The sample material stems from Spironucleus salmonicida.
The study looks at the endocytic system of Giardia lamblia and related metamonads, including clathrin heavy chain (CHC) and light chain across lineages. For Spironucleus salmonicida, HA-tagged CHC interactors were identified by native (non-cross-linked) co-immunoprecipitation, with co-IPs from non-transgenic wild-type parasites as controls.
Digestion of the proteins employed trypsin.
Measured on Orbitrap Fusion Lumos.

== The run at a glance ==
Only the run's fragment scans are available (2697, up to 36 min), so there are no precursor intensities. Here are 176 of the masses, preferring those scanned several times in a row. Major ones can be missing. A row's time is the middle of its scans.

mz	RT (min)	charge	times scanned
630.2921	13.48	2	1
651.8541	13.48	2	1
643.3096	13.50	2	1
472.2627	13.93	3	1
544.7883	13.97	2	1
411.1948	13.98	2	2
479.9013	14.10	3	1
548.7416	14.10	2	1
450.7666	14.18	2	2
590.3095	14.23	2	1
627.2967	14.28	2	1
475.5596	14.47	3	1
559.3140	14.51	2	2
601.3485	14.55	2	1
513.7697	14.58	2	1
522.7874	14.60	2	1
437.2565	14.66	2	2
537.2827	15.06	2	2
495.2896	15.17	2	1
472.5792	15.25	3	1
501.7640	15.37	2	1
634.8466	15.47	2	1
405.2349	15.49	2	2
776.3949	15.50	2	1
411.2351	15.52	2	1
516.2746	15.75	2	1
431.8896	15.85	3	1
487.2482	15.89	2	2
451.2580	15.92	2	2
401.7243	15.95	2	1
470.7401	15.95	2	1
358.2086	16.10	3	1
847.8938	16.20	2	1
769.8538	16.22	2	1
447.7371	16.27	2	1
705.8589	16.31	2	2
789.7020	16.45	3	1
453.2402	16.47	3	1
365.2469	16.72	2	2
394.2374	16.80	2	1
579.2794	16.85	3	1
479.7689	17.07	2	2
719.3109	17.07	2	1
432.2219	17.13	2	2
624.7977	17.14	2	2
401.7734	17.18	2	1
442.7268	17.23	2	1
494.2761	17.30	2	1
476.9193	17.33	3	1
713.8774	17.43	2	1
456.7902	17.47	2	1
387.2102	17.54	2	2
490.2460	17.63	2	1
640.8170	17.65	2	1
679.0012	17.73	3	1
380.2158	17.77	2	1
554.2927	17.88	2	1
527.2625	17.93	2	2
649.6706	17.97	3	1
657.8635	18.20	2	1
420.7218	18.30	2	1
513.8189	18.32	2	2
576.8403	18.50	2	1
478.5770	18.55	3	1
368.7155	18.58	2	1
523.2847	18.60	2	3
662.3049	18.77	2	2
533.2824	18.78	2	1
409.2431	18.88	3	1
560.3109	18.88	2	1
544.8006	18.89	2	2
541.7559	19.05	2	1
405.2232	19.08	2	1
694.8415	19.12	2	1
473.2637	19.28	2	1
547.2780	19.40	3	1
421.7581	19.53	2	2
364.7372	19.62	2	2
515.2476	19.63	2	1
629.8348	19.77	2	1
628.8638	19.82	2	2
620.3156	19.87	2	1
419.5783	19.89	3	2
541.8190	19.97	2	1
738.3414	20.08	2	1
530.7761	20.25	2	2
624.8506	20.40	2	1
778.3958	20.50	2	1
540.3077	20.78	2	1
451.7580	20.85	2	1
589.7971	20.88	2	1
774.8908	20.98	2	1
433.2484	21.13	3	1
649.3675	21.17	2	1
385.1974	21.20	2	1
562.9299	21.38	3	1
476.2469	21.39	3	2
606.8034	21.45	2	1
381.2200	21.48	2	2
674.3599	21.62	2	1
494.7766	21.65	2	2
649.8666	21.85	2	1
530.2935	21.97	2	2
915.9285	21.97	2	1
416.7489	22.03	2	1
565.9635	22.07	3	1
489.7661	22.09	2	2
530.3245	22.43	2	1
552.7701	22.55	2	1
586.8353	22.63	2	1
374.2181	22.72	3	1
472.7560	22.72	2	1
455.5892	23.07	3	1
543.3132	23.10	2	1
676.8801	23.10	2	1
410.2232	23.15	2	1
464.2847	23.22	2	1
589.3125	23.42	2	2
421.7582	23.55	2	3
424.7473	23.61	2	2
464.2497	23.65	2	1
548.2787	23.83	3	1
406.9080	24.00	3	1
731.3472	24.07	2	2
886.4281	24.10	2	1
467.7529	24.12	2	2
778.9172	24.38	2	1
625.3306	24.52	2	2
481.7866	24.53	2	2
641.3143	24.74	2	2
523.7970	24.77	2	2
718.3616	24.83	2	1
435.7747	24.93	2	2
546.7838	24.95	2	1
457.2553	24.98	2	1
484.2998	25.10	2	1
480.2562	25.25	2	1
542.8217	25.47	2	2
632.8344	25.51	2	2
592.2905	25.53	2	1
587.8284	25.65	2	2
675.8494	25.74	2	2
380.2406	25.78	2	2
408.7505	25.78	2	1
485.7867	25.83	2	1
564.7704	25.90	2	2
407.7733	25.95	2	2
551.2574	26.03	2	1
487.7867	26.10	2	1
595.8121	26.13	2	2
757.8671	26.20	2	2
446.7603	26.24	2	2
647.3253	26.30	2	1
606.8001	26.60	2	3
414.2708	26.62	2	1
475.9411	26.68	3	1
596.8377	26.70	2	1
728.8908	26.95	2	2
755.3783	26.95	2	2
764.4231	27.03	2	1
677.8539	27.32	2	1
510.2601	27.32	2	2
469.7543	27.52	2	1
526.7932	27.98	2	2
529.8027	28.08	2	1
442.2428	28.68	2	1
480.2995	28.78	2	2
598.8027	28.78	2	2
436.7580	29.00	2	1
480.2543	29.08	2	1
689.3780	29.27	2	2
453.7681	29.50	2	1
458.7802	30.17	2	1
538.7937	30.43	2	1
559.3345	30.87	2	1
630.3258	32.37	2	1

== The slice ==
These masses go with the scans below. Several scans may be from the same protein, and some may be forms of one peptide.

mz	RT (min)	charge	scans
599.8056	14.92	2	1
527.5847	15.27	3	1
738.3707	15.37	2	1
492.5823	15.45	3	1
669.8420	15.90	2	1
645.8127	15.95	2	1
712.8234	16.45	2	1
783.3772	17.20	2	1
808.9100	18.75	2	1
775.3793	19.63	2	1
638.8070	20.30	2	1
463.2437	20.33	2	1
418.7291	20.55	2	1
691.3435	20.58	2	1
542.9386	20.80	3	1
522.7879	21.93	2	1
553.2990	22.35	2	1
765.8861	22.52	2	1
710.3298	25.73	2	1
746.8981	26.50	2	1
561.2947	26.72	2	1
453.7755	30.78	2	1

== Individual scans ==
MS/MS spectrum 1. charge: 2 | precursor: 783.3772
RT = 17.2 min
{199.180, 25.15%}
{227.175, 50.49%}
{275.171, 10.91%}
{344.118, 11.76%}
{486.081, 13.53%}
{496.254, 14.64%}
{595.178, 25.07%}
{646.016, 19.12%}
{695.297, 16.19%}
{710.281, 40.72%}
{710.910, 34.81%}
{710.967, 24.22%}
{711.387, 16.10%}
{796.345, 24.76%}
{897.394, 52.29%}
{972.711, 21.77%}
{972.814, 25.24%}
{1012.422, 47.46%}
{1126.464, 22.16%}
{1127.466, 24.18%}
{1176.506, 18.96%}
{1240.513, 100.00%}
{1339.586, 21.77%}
Identified fragments: y(11) = 1240.513; y(8) = 897.394; b(2) = 227.175; y(9) = 1012.422; a(2) = 199.180; y(7) = 796.345; y(10)+i = 1127.466; y(10) = 1126.464; y(12) = 1339.586; y(11)-CH4SO = 1176.506; y(6) = 695.297; internal NND = 344.118; y(2) = 275.171
Interpretation: ILVNNDTTTGM(+15.99)DQK (prob. 99%)

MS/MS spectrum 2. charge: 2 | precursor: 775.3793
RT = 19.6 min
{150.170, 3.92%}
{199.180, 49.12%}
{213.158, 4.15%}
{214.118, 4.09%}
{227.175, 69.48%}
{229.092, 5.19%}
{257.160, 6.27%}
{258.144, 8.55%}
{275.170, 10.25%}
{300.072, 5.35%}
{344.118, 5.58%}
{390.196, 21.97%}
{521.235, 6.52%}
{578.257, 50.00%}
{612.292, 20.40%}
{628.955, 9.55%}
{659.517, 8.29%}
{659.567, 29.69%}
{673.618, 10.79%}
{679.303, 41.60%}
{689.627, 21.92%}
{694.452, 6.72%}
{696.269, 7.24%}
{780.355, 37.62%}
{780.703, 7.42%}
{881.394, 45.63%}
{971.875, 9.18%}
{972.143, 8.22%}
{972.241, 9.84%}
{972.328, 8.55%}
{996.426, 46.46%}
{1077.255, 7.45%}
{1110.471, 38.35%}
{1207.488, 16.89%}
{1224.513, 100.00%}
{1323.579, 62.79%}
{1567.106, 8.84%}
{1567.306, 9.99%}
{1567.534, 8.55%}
Against scan 1, the neutral mass is about 16.00 Da lighter. Shared peaks include that scan's b(2) and y(2). Moved by the same mass: scan 1's y(6) to 679.303, y(7) to 780.355, y(8) to 881.394, y(9) to 996.426, y(10) to 1110.471.
Identified fragments: y(11) = 1224.513; b(2) = 227.175; y(12) = 1323.579; y(5) = 578.257; a(2) = 199.180; y(9) = 996.426; y(8) = 881.394; y(6) = 679.303; y(10) = 1110.471; y(7) = 780.355; y(3) = 390.196; y(11)-NH3 = 1207.488; y(2) = 275.170; y(2)-NH3 = 258.144; y(4) = 521.235; y(2)-H2O = 257.160; internal NND = 344.118; internal NN = 229.092; internal LV = 213.158; internal VN = 214.118
Interpretation: ILVNNDTTTGMDQK (prob. 99%)

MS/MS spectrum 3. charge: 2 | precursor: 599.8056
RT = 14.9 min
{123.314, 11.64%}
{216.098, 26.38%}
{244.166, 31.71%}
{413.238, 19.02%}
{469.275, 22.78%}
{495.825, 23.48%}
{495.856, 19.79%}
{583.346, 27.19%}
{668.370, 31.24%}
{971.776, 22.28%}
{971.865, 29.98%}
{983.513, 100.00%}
Identified fragments: y(9) = 983.513; y(2) = 244.166; y(6) = 668.370; b(2) = 216.098; y(4) = 469.275
Interpretation: TNSEVQAPQPK (prob. 90%)

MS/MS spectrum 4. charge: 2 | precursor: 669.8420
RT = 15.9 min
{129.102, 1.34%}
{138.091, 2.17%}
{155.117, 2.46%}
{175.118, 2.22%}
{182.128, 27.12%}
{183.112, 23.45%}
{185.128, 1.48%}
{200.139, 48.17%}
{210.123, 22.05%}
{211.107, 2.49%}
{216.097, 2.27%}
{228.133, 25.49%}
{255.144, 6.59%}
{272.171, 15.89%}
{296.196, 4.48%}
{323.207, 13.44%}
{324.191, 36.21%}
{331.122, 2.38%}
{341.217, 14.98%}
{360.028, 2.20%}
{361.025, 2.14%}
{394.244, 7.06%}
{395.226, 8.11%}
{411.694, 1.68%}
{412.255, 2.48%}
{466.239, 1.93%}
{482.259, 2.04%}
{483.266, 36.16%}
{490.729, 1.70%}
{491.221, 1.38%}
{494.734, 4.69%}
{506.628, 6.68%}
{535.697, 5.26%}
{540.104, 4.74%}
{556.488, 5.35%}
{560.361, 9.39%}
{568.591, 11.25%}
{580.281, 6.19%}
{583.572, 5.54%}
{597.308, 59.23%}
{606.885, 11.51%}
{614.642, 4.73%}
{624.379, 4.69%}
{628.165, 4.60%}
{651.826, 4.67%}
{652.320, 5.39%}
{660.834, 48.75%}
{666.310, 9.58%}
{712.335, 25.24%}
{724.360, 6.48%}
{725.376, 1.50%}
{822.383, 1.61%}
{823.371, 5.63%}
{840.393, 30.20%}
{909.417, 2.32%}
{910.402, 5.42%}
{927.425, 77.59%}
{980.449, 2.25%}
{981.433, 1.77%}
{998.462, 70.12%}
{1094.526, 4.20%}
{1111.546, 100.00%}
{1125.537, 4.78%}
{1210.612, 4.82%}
Identified fragments: y(10) = 1111.546; y(8) = 927.425; y(9) = 998.462; y(5) = 597.308; prec-H2O(2+) = 660.834; a(2) = 200.139; b(3)-NH3 = 324.191; y(4) = 483.266; y(7) = 840.393; b(2) = 228.133; y(6) = 712.335; b(2)-H2O = 210.123; y(2) = 272.171; b(3) = 341.217; b(3)-H2O = 323.207; b(4)-NH3 = 395.226; b(4)-H2O = 394.244; y(2)-NH3 = 255.144; b(7)-H2O = 724.360; y(5)-NH3 = 580.281; y(7)-NH3 = 823.371; y(8)-NH3 = 910.402; y(11) = 1210.612; y(10)-NH3 = 1094.526; b(2)-NH3 = 211.107; b(4) = 412.255; internal SQD = 331.122; y(8)-H2O = 909.417; internal SQ = 216.097; y(9)-H2O = 980.449; y(1) = 175.118; b(5)-NH3 = 482.259; y(4)-NH3 = 466.239; y(9)-NH3 = 981.433; y(9)-H2O(2+) = 490.729; y(7)-H2O(2+) = 411.694; y(7)-H2O = 822.383; internal LA = 185.128; y(9)-NH3(2+) = 491.221
Interpretation: QVLASQDNPNPR (prob. 99%)

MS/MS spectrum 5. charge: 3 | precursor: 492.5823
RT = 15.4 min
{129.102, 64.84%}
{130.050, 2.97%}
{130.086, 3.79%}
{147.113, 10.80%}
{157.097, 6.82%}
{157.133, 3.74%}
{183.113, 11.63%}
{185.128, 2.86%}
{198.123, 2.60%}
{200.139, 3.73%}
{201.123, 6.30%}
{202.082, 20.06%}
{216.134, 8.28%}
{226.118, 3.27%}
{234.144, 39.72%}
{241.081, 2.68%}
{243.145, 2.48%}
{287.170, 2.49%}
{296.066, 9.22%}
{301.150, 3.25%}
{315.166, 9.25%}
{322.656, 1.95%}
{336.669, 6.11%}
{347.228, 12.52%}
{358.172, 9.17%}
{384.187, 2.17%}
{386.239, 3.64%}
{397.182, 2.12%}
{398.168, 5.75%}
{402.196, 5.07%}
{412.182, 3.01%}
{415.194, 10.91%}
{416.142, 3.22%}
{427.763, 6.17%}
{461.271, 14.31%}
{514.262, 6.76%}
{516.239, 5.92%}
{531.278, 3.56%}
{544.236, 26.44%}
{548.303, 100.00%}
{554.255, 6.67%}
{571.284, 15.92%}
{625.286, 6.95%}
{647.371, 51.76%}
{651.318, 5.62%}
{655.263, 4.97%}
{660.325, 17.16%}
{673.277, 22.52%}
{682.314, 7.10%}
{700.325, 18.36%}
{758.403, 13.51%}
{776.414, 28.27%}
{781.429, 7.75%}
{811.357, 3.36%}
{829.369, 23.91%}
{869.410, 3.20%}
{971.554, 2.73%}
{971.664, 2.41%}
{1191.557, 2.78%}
Identified fragments: y(5) = 548.303; a(2) = 129.102; y(6) = 647.371; y(2) = 234.144; y(7) = 776.414; b(8) = 829.369; internal SN = 202.082; b(7) = 700.325; y(12)(2+) = 660.325; b(6) = 571.284; y(4) = 461.271; y(7)-H2O = 758.403; y(3) = 347.228; internal IS-H2O = 183.113; internal KNDG = 415.194; y(1) = 147.113; internal SNI = 315.166; internal KND = 358.172; y(2)-H2O = 216.134; b(7)-H2O = 682.314; b(2) = 157.097; b(5) = 514.262; b(6)-NH3 = 554.255; internal IS = 201.123; y(12)-H2O(2+) = 651.318; internal SNIS = 402.196; y(1)-NH3 = 130.086; y(5)-NH3 = 531.278; b(8)-H2O = 811.357; internal VSN = 301.150; internal NDGE = 416.142; y(11) = 1191.557; internal KN = 243.145
Interpretation: GVKNDGEEVSNISK (prob. 99%)

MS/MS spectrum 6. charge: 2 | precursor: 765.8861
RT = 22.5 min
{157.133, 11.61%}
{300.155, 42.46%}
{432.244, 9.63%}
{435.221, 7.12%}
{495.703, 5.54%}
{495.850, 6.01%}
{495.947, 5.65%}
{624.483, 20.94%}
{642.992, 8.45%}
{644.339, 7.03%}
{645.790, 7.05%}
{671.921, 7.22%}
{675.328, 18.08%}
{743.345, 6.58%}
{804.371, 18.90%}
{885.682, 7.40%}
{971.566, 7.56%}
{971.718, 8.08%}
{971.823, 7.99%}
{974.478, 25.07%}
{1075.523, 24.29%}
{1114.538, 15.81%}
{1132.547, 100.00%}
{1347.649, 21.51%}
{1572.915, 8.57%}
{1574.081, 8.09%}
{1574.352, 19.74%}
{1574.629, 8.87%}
Identified fragments: y(11) = 1132.547; b(3) = 300.155; y(9) = 974.478; y(10) = 1075.523; y(7) = 804.371; y(6) = 675.328; y(11)-H2O = 1114.538; a(2) = 157.133; y(4) = 432.244
Interpretation: AIDVGTGIENEGEVK (prob. 99%)

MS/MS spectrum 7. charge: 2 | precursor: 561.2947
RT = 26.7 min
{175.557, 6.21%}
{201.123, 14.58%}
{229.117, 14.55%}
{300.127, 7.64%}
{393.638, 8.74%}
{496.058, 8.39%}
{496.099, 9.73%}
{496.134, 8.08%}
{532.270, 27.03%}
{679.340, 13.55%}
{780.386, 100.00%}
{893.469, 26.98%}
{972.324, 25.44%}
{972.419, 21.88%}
Identified fragments: y(7) = 780.386; y(5) = 532.270; y(8) = 893.469; a(2) = 201.123; b(2) = 229.117; y(6) = 679.340
Interpretation: DLITFGEQAK (prob. 90%)

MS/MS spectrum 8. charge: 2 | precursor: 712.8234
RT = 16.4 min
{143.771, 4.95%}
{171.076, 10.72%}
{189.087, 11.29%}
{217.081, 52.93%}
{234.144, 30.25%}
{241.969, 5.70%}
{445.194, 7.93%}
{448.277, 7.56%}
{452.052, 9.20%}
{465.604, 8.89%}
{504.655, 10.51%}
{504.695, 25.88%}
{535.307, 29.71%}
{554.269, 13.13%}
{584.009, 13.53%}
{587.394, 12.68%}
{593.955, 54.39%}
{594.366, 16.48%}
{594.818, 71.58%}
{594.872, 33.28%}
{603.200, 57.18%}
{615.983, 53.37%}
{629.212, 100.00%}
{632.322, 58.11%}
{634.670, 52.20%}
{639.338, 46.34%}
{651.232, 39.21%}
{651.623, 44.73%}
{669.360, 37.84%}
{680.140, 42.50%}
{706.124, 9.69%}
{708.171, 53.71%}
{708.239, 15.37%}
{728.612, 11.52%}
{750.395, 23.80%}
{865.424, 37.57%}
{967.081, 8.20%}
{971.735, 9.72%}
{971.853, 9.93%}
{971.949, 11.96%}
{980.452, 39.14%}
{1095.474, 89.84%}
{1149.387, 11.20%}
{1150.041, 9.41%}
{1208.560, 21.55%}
Identified fragments: y(10) = 1095.474; b(2) = 217.081; y(9) = 980.452; y(8) = 865.424; y(2) = 234.144; y(5) = 535.307; y(7) = 750.395; y(11) = 1208.560; a(2) = 189.087; b(4) = 445.194; y(4) = 448.277
Interpretation: TDLDDDSQSTISK (prob. 99%)

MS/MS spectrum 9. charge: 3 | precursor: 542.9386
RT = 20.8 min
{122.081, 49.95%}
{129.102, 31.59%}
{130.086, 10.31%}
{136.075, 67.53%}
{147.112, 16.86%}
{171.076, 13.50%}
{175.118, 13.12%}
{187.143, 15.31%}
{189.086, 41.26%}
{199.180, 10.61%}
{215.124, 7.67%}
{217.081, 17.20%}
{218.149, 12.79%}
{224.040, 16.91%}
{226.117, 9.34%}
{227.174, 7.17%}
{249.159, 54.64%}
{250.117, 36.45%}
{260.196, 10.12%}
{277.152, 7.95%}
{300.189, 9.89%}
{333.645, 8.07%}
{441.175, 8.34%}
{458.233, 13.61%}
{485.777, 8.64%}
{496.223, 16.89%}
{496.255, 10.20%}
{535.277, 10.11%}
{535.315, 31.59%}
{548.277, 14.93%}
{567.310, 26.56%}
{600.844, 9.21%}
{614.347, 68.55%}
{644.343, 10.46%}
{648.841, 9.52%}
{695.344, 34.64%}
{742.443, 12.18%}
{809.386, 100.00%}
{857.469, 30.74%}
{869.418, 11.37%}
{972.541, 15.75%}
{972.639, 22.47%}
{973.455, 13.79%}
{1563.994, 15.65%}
Identified fragments: y(5) = 614.347; Imm-Y = 136.075; a(2) = 189.086; y(1)-H2O = 129.102; y(7) = 857.469; y(9)(2+) = 567.310; b(2) = 217.081; y(1) = 147.112; y(6) = 742.443; y(1)-NH3 = 130.086; y(2) = 260.196; y(10)(2+) = 648.841; y(8)(2+) = 485.777; internal NYY = 441.175
Interpretation: SENYYIDKPQELK (prob. 99%)

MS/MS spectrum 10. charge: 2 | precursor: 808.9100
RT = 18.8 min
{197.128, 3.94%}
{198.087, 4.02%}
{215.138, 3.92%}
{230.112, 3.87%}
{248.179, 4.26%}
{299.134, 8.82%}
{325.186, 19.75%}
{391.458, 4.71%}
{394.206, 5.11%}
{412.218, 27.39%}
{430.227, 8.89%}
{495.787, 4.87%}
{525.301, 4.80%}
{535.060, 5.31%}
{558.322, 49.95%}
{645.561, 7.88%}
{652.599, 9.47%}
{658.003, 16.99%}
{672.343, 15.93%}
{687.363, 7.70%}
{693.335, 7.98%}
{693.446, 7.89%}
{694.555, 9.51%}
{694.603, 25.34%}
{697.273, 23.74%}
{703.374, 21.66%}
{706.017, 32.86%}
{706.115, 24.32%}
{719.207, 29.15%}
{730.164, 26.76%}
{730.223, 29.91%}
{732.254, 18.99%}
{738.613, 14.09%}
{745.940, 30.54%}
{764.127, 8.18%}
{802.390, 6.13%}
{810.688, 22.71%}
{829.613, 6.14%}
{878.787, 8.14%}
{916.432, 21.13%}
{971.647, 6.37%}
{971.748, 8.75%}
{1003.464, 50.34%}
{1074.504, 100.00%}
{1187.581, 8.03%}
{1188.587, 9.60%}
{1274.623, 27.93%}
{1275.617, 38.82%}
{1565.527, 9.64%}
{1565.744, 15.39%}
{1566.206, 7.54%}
Identified fragments: y(10) = 1074.504; y(9) = 1003.464; y(5) = 558.322; y(12)+i = 1275.617; y(12) = 1274.623; b(4)-H2O = 412.218; y(8) = 916.432; b(3)-H2O = 325.186; y(11)+i = 1188.587; b(4) = 430.227; internal PNS = 299.134; y(11) = 1187.581; y(6) = 687.363; y(7) = 802.390; b(5)-H2O = 525.301; b(2)-H2O = 197.128; b(2) = 215.138
Interpretation: ITQSIASNDEPNSIK (prob. 99%)

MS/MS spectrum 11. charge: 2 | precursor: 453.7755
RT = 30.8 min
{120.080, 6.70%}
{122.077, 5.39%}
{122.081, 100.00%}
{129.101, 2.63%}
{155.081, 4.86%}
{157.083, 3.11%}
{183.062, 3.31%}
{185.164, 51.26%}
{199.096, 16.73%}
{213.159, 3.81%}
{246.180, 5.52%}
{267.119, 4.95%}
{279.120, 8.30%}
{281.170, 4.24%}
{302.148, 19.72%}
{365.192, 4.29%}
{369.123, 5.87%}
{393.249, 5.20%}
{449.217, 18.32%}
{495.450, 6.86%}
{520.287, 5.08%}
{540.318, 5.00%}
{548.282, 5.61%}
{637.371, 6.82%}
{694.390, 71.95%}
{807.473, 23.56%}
Identified fragments: y(6) = 694.390; a(2) = 185.164; y(7) = 807.473; internal GPF = 302.148; internal GPFF = 449.217; y(5) = 637.371; Imm-F = 120.080; y(2) = 246.180; y(3) = 393.249; y(4) = 540.318; internal GP = 155.081; b(2) = 213.159; y(1)-H2O = 129.101
Interpretation: VLGPFFVK (prob. 99%)

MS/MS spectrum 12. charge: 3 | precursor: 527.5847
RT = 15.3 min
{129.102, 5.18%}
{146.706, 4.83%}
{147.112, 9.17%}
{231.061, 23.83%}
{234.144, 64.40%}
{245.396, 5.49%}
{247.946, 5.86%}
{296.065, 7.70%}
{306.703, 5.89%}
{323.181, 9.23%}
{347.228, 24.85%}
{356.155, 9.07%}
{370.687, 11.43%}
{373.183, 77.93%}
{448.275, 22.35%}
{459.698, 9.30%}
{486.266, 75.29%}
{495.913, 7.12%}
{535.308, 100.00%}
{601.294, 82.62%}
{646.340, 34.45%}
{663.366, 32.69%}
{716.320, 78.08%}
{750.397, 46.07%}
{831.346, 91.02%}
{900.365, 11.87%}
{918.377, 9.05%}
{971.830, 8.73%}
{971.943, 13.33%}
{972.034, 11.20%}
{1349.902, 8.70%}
Compared with scan 8, this peptide measures about 156.10 Da heavier. Recurring here: that scan's y(2), y(4), y(5) and y(7). Moved by the same mass: scan 8's b(2) to 373.183 (b(3) here), b(4) to 601.294 (b(5) here).
Identified fragments: y(5) = 535.308; b(7) = 831.346; b(5) = 601.294; b(6) = 716.320; b(3) = 373.183; b(4) = 486.266; y(2) = 234.144; y(7) = 750.397; y(6)-NH3 = 646.340; y(6) = 663.366; y(3) = 347.228; internal DD = 231.061; y(4) = 448.275; b(8)-H2O = 900.365; y(6)-H2O(2+) = 323.181; y(1) = 147.112; b(3)-NH3 = 356.155; b(8) = 918.377; y(1)-H2O = 129.102
Interpretation: RTDLDDDSQSTISK (prob. 99%)

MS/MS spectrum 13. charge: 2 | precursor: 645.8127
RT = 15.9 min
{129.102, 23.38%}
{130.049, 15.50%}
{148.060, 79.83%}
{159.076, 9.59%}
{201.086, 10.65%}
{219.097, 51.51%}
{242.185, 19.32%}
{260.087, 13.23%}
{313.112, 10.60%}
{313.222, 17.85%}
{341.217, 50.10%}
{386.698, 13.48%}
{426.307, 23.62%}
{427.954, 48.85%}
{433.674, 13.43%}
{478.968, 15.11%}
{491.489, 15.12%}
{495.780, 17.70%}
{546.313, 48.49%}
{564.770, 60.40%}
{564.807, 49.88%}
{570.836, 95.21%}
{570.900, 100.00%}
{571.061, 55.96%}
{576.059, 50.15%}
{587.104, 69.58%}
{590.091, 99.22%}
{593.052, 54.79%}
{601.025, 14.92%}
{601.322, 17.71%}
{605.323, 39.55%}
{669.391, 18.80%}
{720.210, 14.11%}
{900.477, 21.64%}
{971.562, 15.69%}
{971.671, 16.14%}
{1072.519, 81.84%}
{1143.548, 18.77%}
Identified fragments: b(11) = 1072.519; y(1) = 148.060; y(2) = 219.097; b(4) = 426.307; b(9) = 900.477; b(2) = 242.185; b(6) = 669.391; b(3) = 313.222; y(1)-H2O = 130.049; internal DSG = 260.087; y(2)-H2O = 201.086
Interpretation: LKAIQDSGSGDAE (prob. 99%)

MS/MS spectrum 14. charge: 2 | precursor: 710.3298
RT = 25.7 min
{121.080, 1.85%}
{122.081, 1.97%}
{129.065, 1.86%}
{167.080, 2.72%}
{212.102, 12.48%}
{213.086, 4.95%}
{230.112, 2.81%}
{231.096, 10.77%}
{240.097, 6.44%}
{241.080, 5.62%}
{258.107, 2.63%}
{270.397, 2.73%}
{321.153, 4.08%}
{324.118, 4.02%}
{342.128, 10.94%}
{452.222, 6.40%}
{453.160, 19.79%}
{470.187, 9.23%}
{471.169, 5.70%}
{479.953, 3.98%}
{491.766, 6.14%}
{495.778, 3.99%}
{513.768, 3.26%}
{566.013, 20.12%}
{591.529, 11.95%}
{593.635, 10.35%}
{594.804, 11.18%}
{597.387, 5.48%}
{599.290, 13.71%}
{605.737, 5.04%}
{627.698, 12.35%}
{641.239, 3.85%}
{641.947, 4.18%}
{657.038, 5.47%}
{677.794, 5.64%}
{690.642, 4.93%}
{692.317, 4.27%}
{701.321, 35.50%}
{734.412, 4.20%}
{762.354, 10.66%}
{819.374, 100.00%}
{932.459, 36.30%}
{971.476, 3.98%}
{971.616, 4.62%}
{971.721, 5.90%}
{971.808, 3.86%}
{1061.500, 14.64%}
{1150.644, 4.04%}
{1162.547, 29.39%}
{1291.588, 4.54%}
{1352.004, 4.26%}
Identified fragments: y(6) = 819.374; y(7) = 932.459; prec-H2O(2+) = 701.321; y(9) = 1162.547; y(8) = 1061.500; y(4) = 599.290; b(3)-NH3 = 342.128; internal ET = 231.096; y(5) = 762.354; b(4)-H2O = 470.187; b(2)-H2O = 240.097; y(3) = 452.222; b(4)-NH3 = 471.169; b(2)-NH3 = 241.080; internal ET-H2O = 213.086; y(10) = 1291.588; y(2)-NH3 = 321.153; a(2) = 230.112; b(2) = 258.107
Interpretation: QETEIGYFNYR (prob. 99%)

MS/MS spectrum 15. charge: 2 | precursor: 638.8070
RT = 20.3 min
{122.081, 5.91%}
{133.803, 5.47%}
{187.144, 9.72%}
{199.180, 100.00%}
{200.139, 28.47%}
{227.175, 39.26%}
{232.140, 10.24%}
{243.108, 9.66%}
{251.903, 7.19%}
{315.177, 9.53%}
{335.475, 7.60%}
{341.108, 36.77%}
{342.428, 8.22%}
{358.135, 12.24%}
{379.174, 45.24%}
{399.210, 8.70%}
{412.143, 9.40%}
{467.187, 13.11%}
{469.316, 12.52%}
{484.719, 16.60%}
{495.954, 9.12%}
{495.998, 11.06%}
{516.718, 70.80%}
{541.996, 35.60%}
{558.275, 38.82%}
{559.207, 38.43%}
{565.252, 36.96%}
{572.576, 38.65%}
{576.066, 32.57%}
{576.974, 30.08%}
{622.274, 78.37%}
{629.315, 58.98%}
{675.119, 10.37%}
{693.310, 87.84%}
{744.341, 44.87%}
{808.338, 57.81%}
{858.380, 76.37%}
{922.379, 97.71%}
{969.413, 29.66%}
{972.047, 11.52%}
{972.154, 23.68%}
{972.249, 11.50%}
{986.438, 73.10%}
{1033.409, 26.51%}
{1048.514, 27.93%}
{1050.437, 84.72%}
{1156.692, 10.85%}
Identified fragments: a(2) = 199.180; y(8) = 922.379; y(6) = 693.310; y(9) = 1050.437; y(5) = 622.274; y(8)-CH4SO = 858.380; y(9)-CH4SO = 986.438; y(9)-H2O(2+) = 516.718; y(6)-CH4SO = 629.315; y(7) = 808.338; y(3) = 379.174; y(7)-CH4SO = 744.341; b(2) = 227.175; y(5)-CH4SO = 558.275; y(4) = 565.252; y(9)-NH3 = 1033.409; internal QND = 358.135; y(2) = 232.140; internal QN = 243.108; y(3)-CH4SO = 315.177
Interpretation: LIQNDAGWM(+15.99)GR (prob. 99%)

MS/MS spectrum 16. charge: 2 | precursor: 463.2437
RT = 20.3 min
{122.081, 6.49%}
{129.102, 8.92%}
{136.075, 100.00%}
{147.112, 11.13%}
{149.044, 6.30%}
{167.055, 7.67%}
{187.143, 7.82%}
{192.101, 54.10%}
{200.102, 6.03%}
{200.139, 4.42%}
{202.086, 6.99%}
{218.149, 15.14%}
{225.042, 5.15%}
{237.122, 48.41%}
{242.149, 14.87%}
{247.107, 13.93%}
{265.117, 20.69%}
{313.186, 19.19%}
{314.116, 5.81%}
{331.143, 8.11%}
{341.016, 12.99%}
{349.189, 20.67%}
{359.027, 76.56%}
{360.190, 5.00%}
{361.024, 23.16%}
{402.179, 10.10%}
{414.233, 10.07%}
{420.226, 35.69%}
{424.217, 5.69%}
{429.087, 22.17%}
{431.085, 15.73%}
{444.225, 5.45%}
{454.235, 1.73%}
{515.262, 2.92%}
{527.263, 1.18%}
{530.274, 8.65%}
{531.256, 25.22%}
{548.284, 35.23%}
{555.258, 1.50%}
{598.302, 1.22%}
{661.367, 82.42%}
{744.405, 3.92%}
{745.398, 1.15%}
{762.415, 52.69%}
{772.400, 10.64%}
Identified fragments: Imm-Y = 136.075; y(6) = 661.367; y(7) = 762.415; a(2) = 237.122; y(4) = 420.226; y(5) = 548.284; y(5)-NH3 = 531.256; b(2) = 265.117; y(3) = 349.189; internal IQA = 313.186; y(2) = 218.149; internal IQ = 242.149; b(2)-H2O = 247.107; y(1) = 147.112; internal QAMA = 402.179; internal TIQA = 414.233; y(1)-H2O = 129.102; internal QAM = 331.143; internal QA = 200.102; internal IQAM = 444.225; b(3)-H2O = 360.190; y(2)-H2O = 200.139; y(7)-H2O = 744.405; prec-H2O(2+) = 454.235
Interpretation: YTIQAMAK (prob. 99%)

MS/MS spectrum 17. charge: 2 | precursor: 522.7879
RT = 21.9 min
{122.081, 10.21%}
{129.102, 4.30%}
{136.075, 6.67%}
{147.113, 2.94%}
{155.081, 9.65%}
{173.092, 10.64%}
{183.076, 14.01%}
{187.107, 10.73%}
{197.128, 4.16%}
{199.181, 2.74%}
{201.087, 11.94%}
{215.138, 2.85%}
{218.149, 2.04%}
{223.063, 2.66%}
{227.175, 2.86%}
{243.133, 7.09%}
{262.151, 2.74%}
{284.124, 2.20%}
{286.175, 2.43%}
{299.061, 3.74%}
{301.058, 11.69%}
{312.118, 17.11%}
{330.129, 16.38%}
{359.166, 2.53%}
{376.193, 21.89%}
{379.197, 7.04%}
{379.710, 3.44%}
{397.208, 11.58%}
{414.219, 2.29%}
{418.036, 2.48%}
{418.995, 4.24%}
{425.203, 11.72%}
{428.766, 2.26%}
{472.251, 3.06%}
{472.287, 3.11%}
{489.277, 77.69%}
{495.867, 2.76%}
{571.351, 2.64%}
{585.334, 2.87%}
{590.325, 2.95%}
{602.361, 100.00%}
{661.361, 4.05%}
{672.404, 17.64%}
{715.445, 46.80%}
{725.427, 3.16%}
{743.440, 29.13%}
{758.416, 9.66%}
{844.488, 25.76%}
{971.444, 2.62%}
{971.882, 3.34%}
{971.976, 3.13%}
Identified fragments: y(5) = 602.361; y(4) = 489.277; y(6) = 715.445; y(7) = 844.488; y(3) = 376.193; b(3)-H2O = 312.118; b(3) = 330.129; b(2)-H2O = 183.076; b(2) = 201.087; b(4)-H2O = 425.203; a(2) = 173.092; internal EI = 243.133; y(4)-NH3 = 472.251; y(5)-NH3 = 585.334; internal II = 227.175; internal EI-CO = 215.138; y(2) = 262.151; internal II-CO = 199.181; y(3)-NH3 = 359.166
Interpretation: EAEIILNSR (prob. 99%)

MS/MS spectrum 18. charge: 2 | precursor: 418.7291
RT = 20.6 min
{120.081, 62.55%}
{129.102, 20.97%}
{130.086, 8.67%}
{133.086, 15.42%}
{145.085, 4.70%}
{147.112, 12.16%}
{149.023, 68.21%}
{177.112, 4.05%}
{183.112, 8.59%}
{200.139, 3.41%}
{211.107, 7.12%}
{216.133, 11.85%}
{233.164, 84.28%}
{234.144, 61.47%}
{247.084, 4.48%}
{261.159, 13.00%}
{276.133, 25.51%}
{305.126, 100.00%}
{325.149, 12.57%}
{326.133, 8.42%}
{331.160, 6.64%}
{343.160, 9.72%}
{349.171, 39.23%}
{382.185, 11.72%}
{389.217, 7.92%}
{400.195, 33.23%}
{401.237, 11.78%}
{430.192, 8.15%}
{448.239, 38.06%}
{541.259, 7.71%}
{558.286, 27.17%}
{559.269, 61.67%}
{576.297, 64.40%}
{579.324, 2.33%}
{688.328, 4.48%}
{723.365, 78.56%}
Identified fragments: a(2) = 233.164; y(6) = 723.365; y(5) = 576.297; Imm-F = 120.081; y(5)-NH3 = 559.269; y(2) = 234.144; y(3) = 349.171; y(4) = 448.239; y(5)-H2O = 558.286; internal FQ = 276.133; y(1)-H2O = 129.102; b(2) = 261.159; y(1) = 147.112; y(2)-H2O = 216.133; internal QVD = 343.160; y(1)-NH3 = 130.086; internal QVDS = 430.192; b(3) = 389.217; y(3)-H2O = 331.160
Interpretation: LFQVDSK (prob. 98%)

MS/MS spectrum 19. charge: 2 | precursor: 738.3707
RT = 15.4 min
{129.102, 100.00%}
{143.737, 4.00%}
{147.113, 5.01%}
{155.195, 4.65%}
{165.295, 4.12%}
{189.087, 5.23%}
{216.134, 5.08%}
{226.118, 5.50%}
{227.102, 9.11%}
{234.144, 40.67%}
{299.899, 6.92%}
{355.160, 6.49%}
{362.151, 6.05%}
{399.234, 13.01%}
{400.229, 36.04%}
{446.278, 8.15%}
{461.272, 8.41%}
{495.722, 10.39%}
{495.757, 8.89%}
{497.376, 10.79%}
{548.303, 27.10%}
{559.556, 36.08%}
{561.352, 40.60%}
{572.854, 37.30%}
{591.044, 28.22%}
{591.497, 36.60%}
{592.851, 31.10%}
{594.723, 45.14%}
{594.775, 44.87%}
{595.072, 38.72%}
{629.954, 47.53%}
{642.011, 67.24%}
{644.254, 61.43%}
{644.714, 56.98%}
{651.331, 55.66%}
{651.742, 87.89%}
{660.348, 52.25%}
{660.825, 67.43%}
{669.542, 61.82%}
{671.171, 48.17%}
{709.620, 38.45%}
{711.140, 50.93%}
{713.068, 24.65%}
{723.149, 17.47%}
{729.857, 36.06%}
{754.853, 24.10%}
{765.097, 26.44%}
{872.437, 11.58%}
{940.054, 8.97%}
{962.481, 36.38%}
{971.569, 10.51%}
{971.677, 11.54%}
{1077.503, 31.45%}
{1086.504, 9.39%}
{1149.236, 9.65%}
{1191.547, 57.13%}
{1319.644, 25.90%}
The same neutral mass as scan 5, at another charge and at about the same time. The peaks in common include scan 5's y(1), y(2), y(4), y(5) and y(11).
Identified fragments: a(2) = 129.102; y(11) = 1191.547; y(2) = 234.144; y(9) = 962.481; prec-NH3(2+) = 729.857; y(10) = 1077.503; y(5) = 548.303; y(12) = 1319.644; b(4) = 399.234; y(4) = 461.272; y(2)-H2O = 216.134; y(1) = 147.113
Interpretation: GVKNDGEEVSNISK (prob. 99%)

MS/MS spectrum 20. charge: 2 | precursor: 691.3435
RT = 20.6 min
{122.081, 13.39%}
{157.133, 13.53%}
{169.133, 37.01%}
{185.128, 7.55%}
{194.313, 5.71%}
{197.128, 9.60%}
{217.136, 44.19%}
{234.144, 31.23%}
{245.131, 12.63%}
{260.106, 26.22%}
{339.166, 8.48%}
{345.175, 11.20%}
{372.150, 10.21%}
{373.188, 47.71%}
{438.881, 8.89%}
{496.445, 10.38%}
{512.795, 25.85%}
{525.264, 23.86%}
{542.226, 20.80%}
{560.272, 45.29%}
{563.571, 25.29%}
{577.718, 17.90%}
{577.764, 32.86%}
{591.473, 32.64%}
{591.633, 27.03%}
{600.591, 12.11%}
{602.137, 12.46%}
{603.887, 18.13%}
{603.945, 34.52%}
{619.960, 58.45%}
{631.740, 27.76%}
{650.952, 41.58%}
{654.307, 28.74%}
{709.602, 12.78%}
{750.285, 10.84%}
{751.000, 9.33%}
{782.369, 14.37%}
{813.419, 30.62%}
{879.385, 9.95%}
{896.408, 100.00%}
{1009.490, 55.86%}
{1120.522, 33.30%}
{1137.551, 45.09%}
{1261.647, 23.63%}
Identified fragments: y(7) = 896.408; y(8) = 1009.490; b(3) = 373.188; y(9)-H2O(2+) = 560.272; y(9) = 1137.551; a(2) = 217.136; y(9)-NH3 = 1120.522; y(2) = 234.144; y(5) = 654.307; internal MQ = 260.106; y(4) = 525.264; y(6) = 782.369; b(2) = 245.131; y(3)-NH3 = 345.175; internal NQE = 372.150; y(7)-NH3 = 879.385
Interpretation: LMQINQEYQSK (prob. 99%)

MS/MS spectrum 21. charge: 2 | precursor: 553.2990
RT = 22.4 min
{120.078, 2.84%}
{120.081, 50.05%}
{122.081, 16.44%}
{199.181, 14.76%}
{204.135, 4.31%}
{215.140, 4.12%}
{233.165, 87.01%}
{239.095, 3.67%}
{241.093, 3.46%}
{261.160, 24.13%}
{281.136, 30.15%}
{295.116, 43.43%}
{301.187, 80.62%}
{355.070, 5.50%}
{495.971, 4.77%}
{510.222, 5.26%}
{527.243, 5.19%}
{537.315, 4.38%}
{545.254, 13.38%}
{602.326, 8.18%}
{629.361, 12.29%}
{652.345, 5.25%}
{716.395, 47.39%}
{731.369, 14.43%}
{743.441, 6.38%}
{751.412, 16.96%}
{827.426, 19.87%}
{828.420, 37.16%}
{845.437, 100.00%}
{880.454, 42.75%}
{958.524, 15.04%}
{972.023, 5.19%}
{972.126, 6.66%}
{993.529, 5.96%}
Identified fragments: y(8) = 845.437; a(2) = 233.165; y(3) = 301.187; Imm-F = 120.081; y(7) = 716.395; b(2) = 261.160; y(8)-H2O = 827.426; y(9) = 958.524; y(6) = 629.361; y(2) = 204.135
Interpretation: FLESTNLPGK (prob. 99%)

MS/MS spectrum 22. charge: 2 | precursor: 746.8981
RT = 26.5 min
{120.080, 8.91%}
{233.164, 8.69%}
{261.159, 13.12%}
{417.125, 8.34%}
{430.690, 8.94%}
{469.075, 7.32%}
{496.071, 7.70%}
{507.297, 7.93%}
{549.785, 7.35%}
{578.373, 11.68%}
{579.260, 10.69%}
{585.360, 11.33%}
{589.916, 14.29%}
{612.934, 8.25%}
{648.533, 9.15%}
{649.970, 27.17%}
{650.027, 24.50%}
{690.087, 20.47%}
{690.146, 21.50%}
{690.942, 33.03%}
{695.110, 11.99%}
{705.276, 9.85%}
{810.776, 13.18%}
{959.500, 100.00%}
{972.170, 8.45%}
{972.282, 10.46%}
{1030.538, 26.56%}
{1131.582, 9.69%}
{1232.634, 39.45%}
Identified fragments: y(9) = 959.500; y(12) = 1232.634; y(10) = 1030.538; b(2) = 261.159; y(5) = 579.260; y(11) = 1131.582; Imm-F = 120.080; a(2) = 233.164
Interpretation: IFTTAPALVSDTEK (prob. 90%)

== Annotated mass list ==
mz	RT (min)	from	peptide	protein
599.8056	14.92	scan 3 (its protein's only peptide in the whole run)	TNSEVQAPQPK	Uncharacterized protein (V6LIK0) (rests on one peptide)
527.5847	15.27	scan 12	RTDLDDDSQSTISK	MORN repeat-containing protein (V6LV71)
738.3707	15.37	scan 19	GVKNDGEEVSNISK	Importin beta-3 subunit (V6LKJ9)
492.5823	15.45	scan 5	GVKNDGEEVSNISK	Importin beta-3 subunit (V6LKJ9)
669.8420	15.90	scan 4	QVLASQDNPNPR	Importin beta-3 subunit (V6LKJ9)
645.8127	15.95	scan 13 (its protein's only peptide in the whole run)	LKAIQDSGSGDAE	Tetratricopeptide repeat-containing protein (A0A9P8LW92) (rests on one peptide)
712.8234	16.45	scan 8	TDLDDDSQSTISK	MORN repeat-containing protein (V6LV71)
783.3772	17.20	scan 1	ILVNNDTTTGM(+15.99)DQK	Importin beta-3 subunit (V6LKJ9)
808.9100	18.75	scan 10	ITQSIASNDEPNSIK	Importin beta-3 subunit (V6LKJ9)
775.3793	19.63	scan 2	ILVNNDTTTGMDQK	Importin beta-3 subunit (V6LKJ9)
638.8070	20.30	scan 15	LIQNDAGWM(+15.99)GR	Importin beta-3 subunit (V6LKJ9)
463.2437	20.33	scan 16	YTIQAMAK	Importin beta-3 subunit (V6LKJ9)
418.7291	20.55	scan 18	LFQVDSK	MORN repeat-containing protein (V6LV71)
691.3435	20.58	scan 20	LMQINQEYQSK	MORN repeat-containing protein (V6LV71)
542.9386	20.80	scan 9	SENYYIDKPQELK	MORN repeat-containing protein (V6LV71)
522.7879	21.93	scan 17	EAEIILNSR	40S ribosomal protein S4 (V6LN06)
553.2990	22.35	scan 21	FLESTNLPGK	MORN repeat-containing protein (V6LV71)
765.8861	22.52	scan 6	AIDVGTGIENEGEVK	Importin beta-3 subunit (V6LKJ9)
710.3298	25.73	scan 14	QETEIGYFNYR	Importin beta-3 subunit (V6LKJ9)
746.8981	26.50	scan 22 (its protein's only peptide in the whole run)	IFTTAPALVSDTEK	Dynein heavy chain (V6LUK7) (rests on one peptide)
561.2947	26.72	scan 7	DLITFGEQAK	MORN repeat-containing protein (V6LV71)
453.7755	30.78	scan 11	VLGPFFVK	MORN repeat-containing protein (V6LV71)

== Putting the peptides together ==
- Scans 1, 2, 4, 5, 6, 10, 14, 15, 16 and 19: 8 peptides of Importin beta-3 subunit (SS50377_15117, V6LKJ9). These scans cover residues 23-33, 182-203, 216-230, 402-413, 635-649, 1002-1015 and 1021-1031 of its 1097 residues.
- Scans 7, 8, 9, 11, 12, 18, 20 and 21: 8 peptides of MORN repeat-containing protein (SS50377_15451, V6LV71). These scans cover residues 235-247, 270-279, 382-391, 661-674, 727-737, 801-808 and 922-928 of its 952 residues.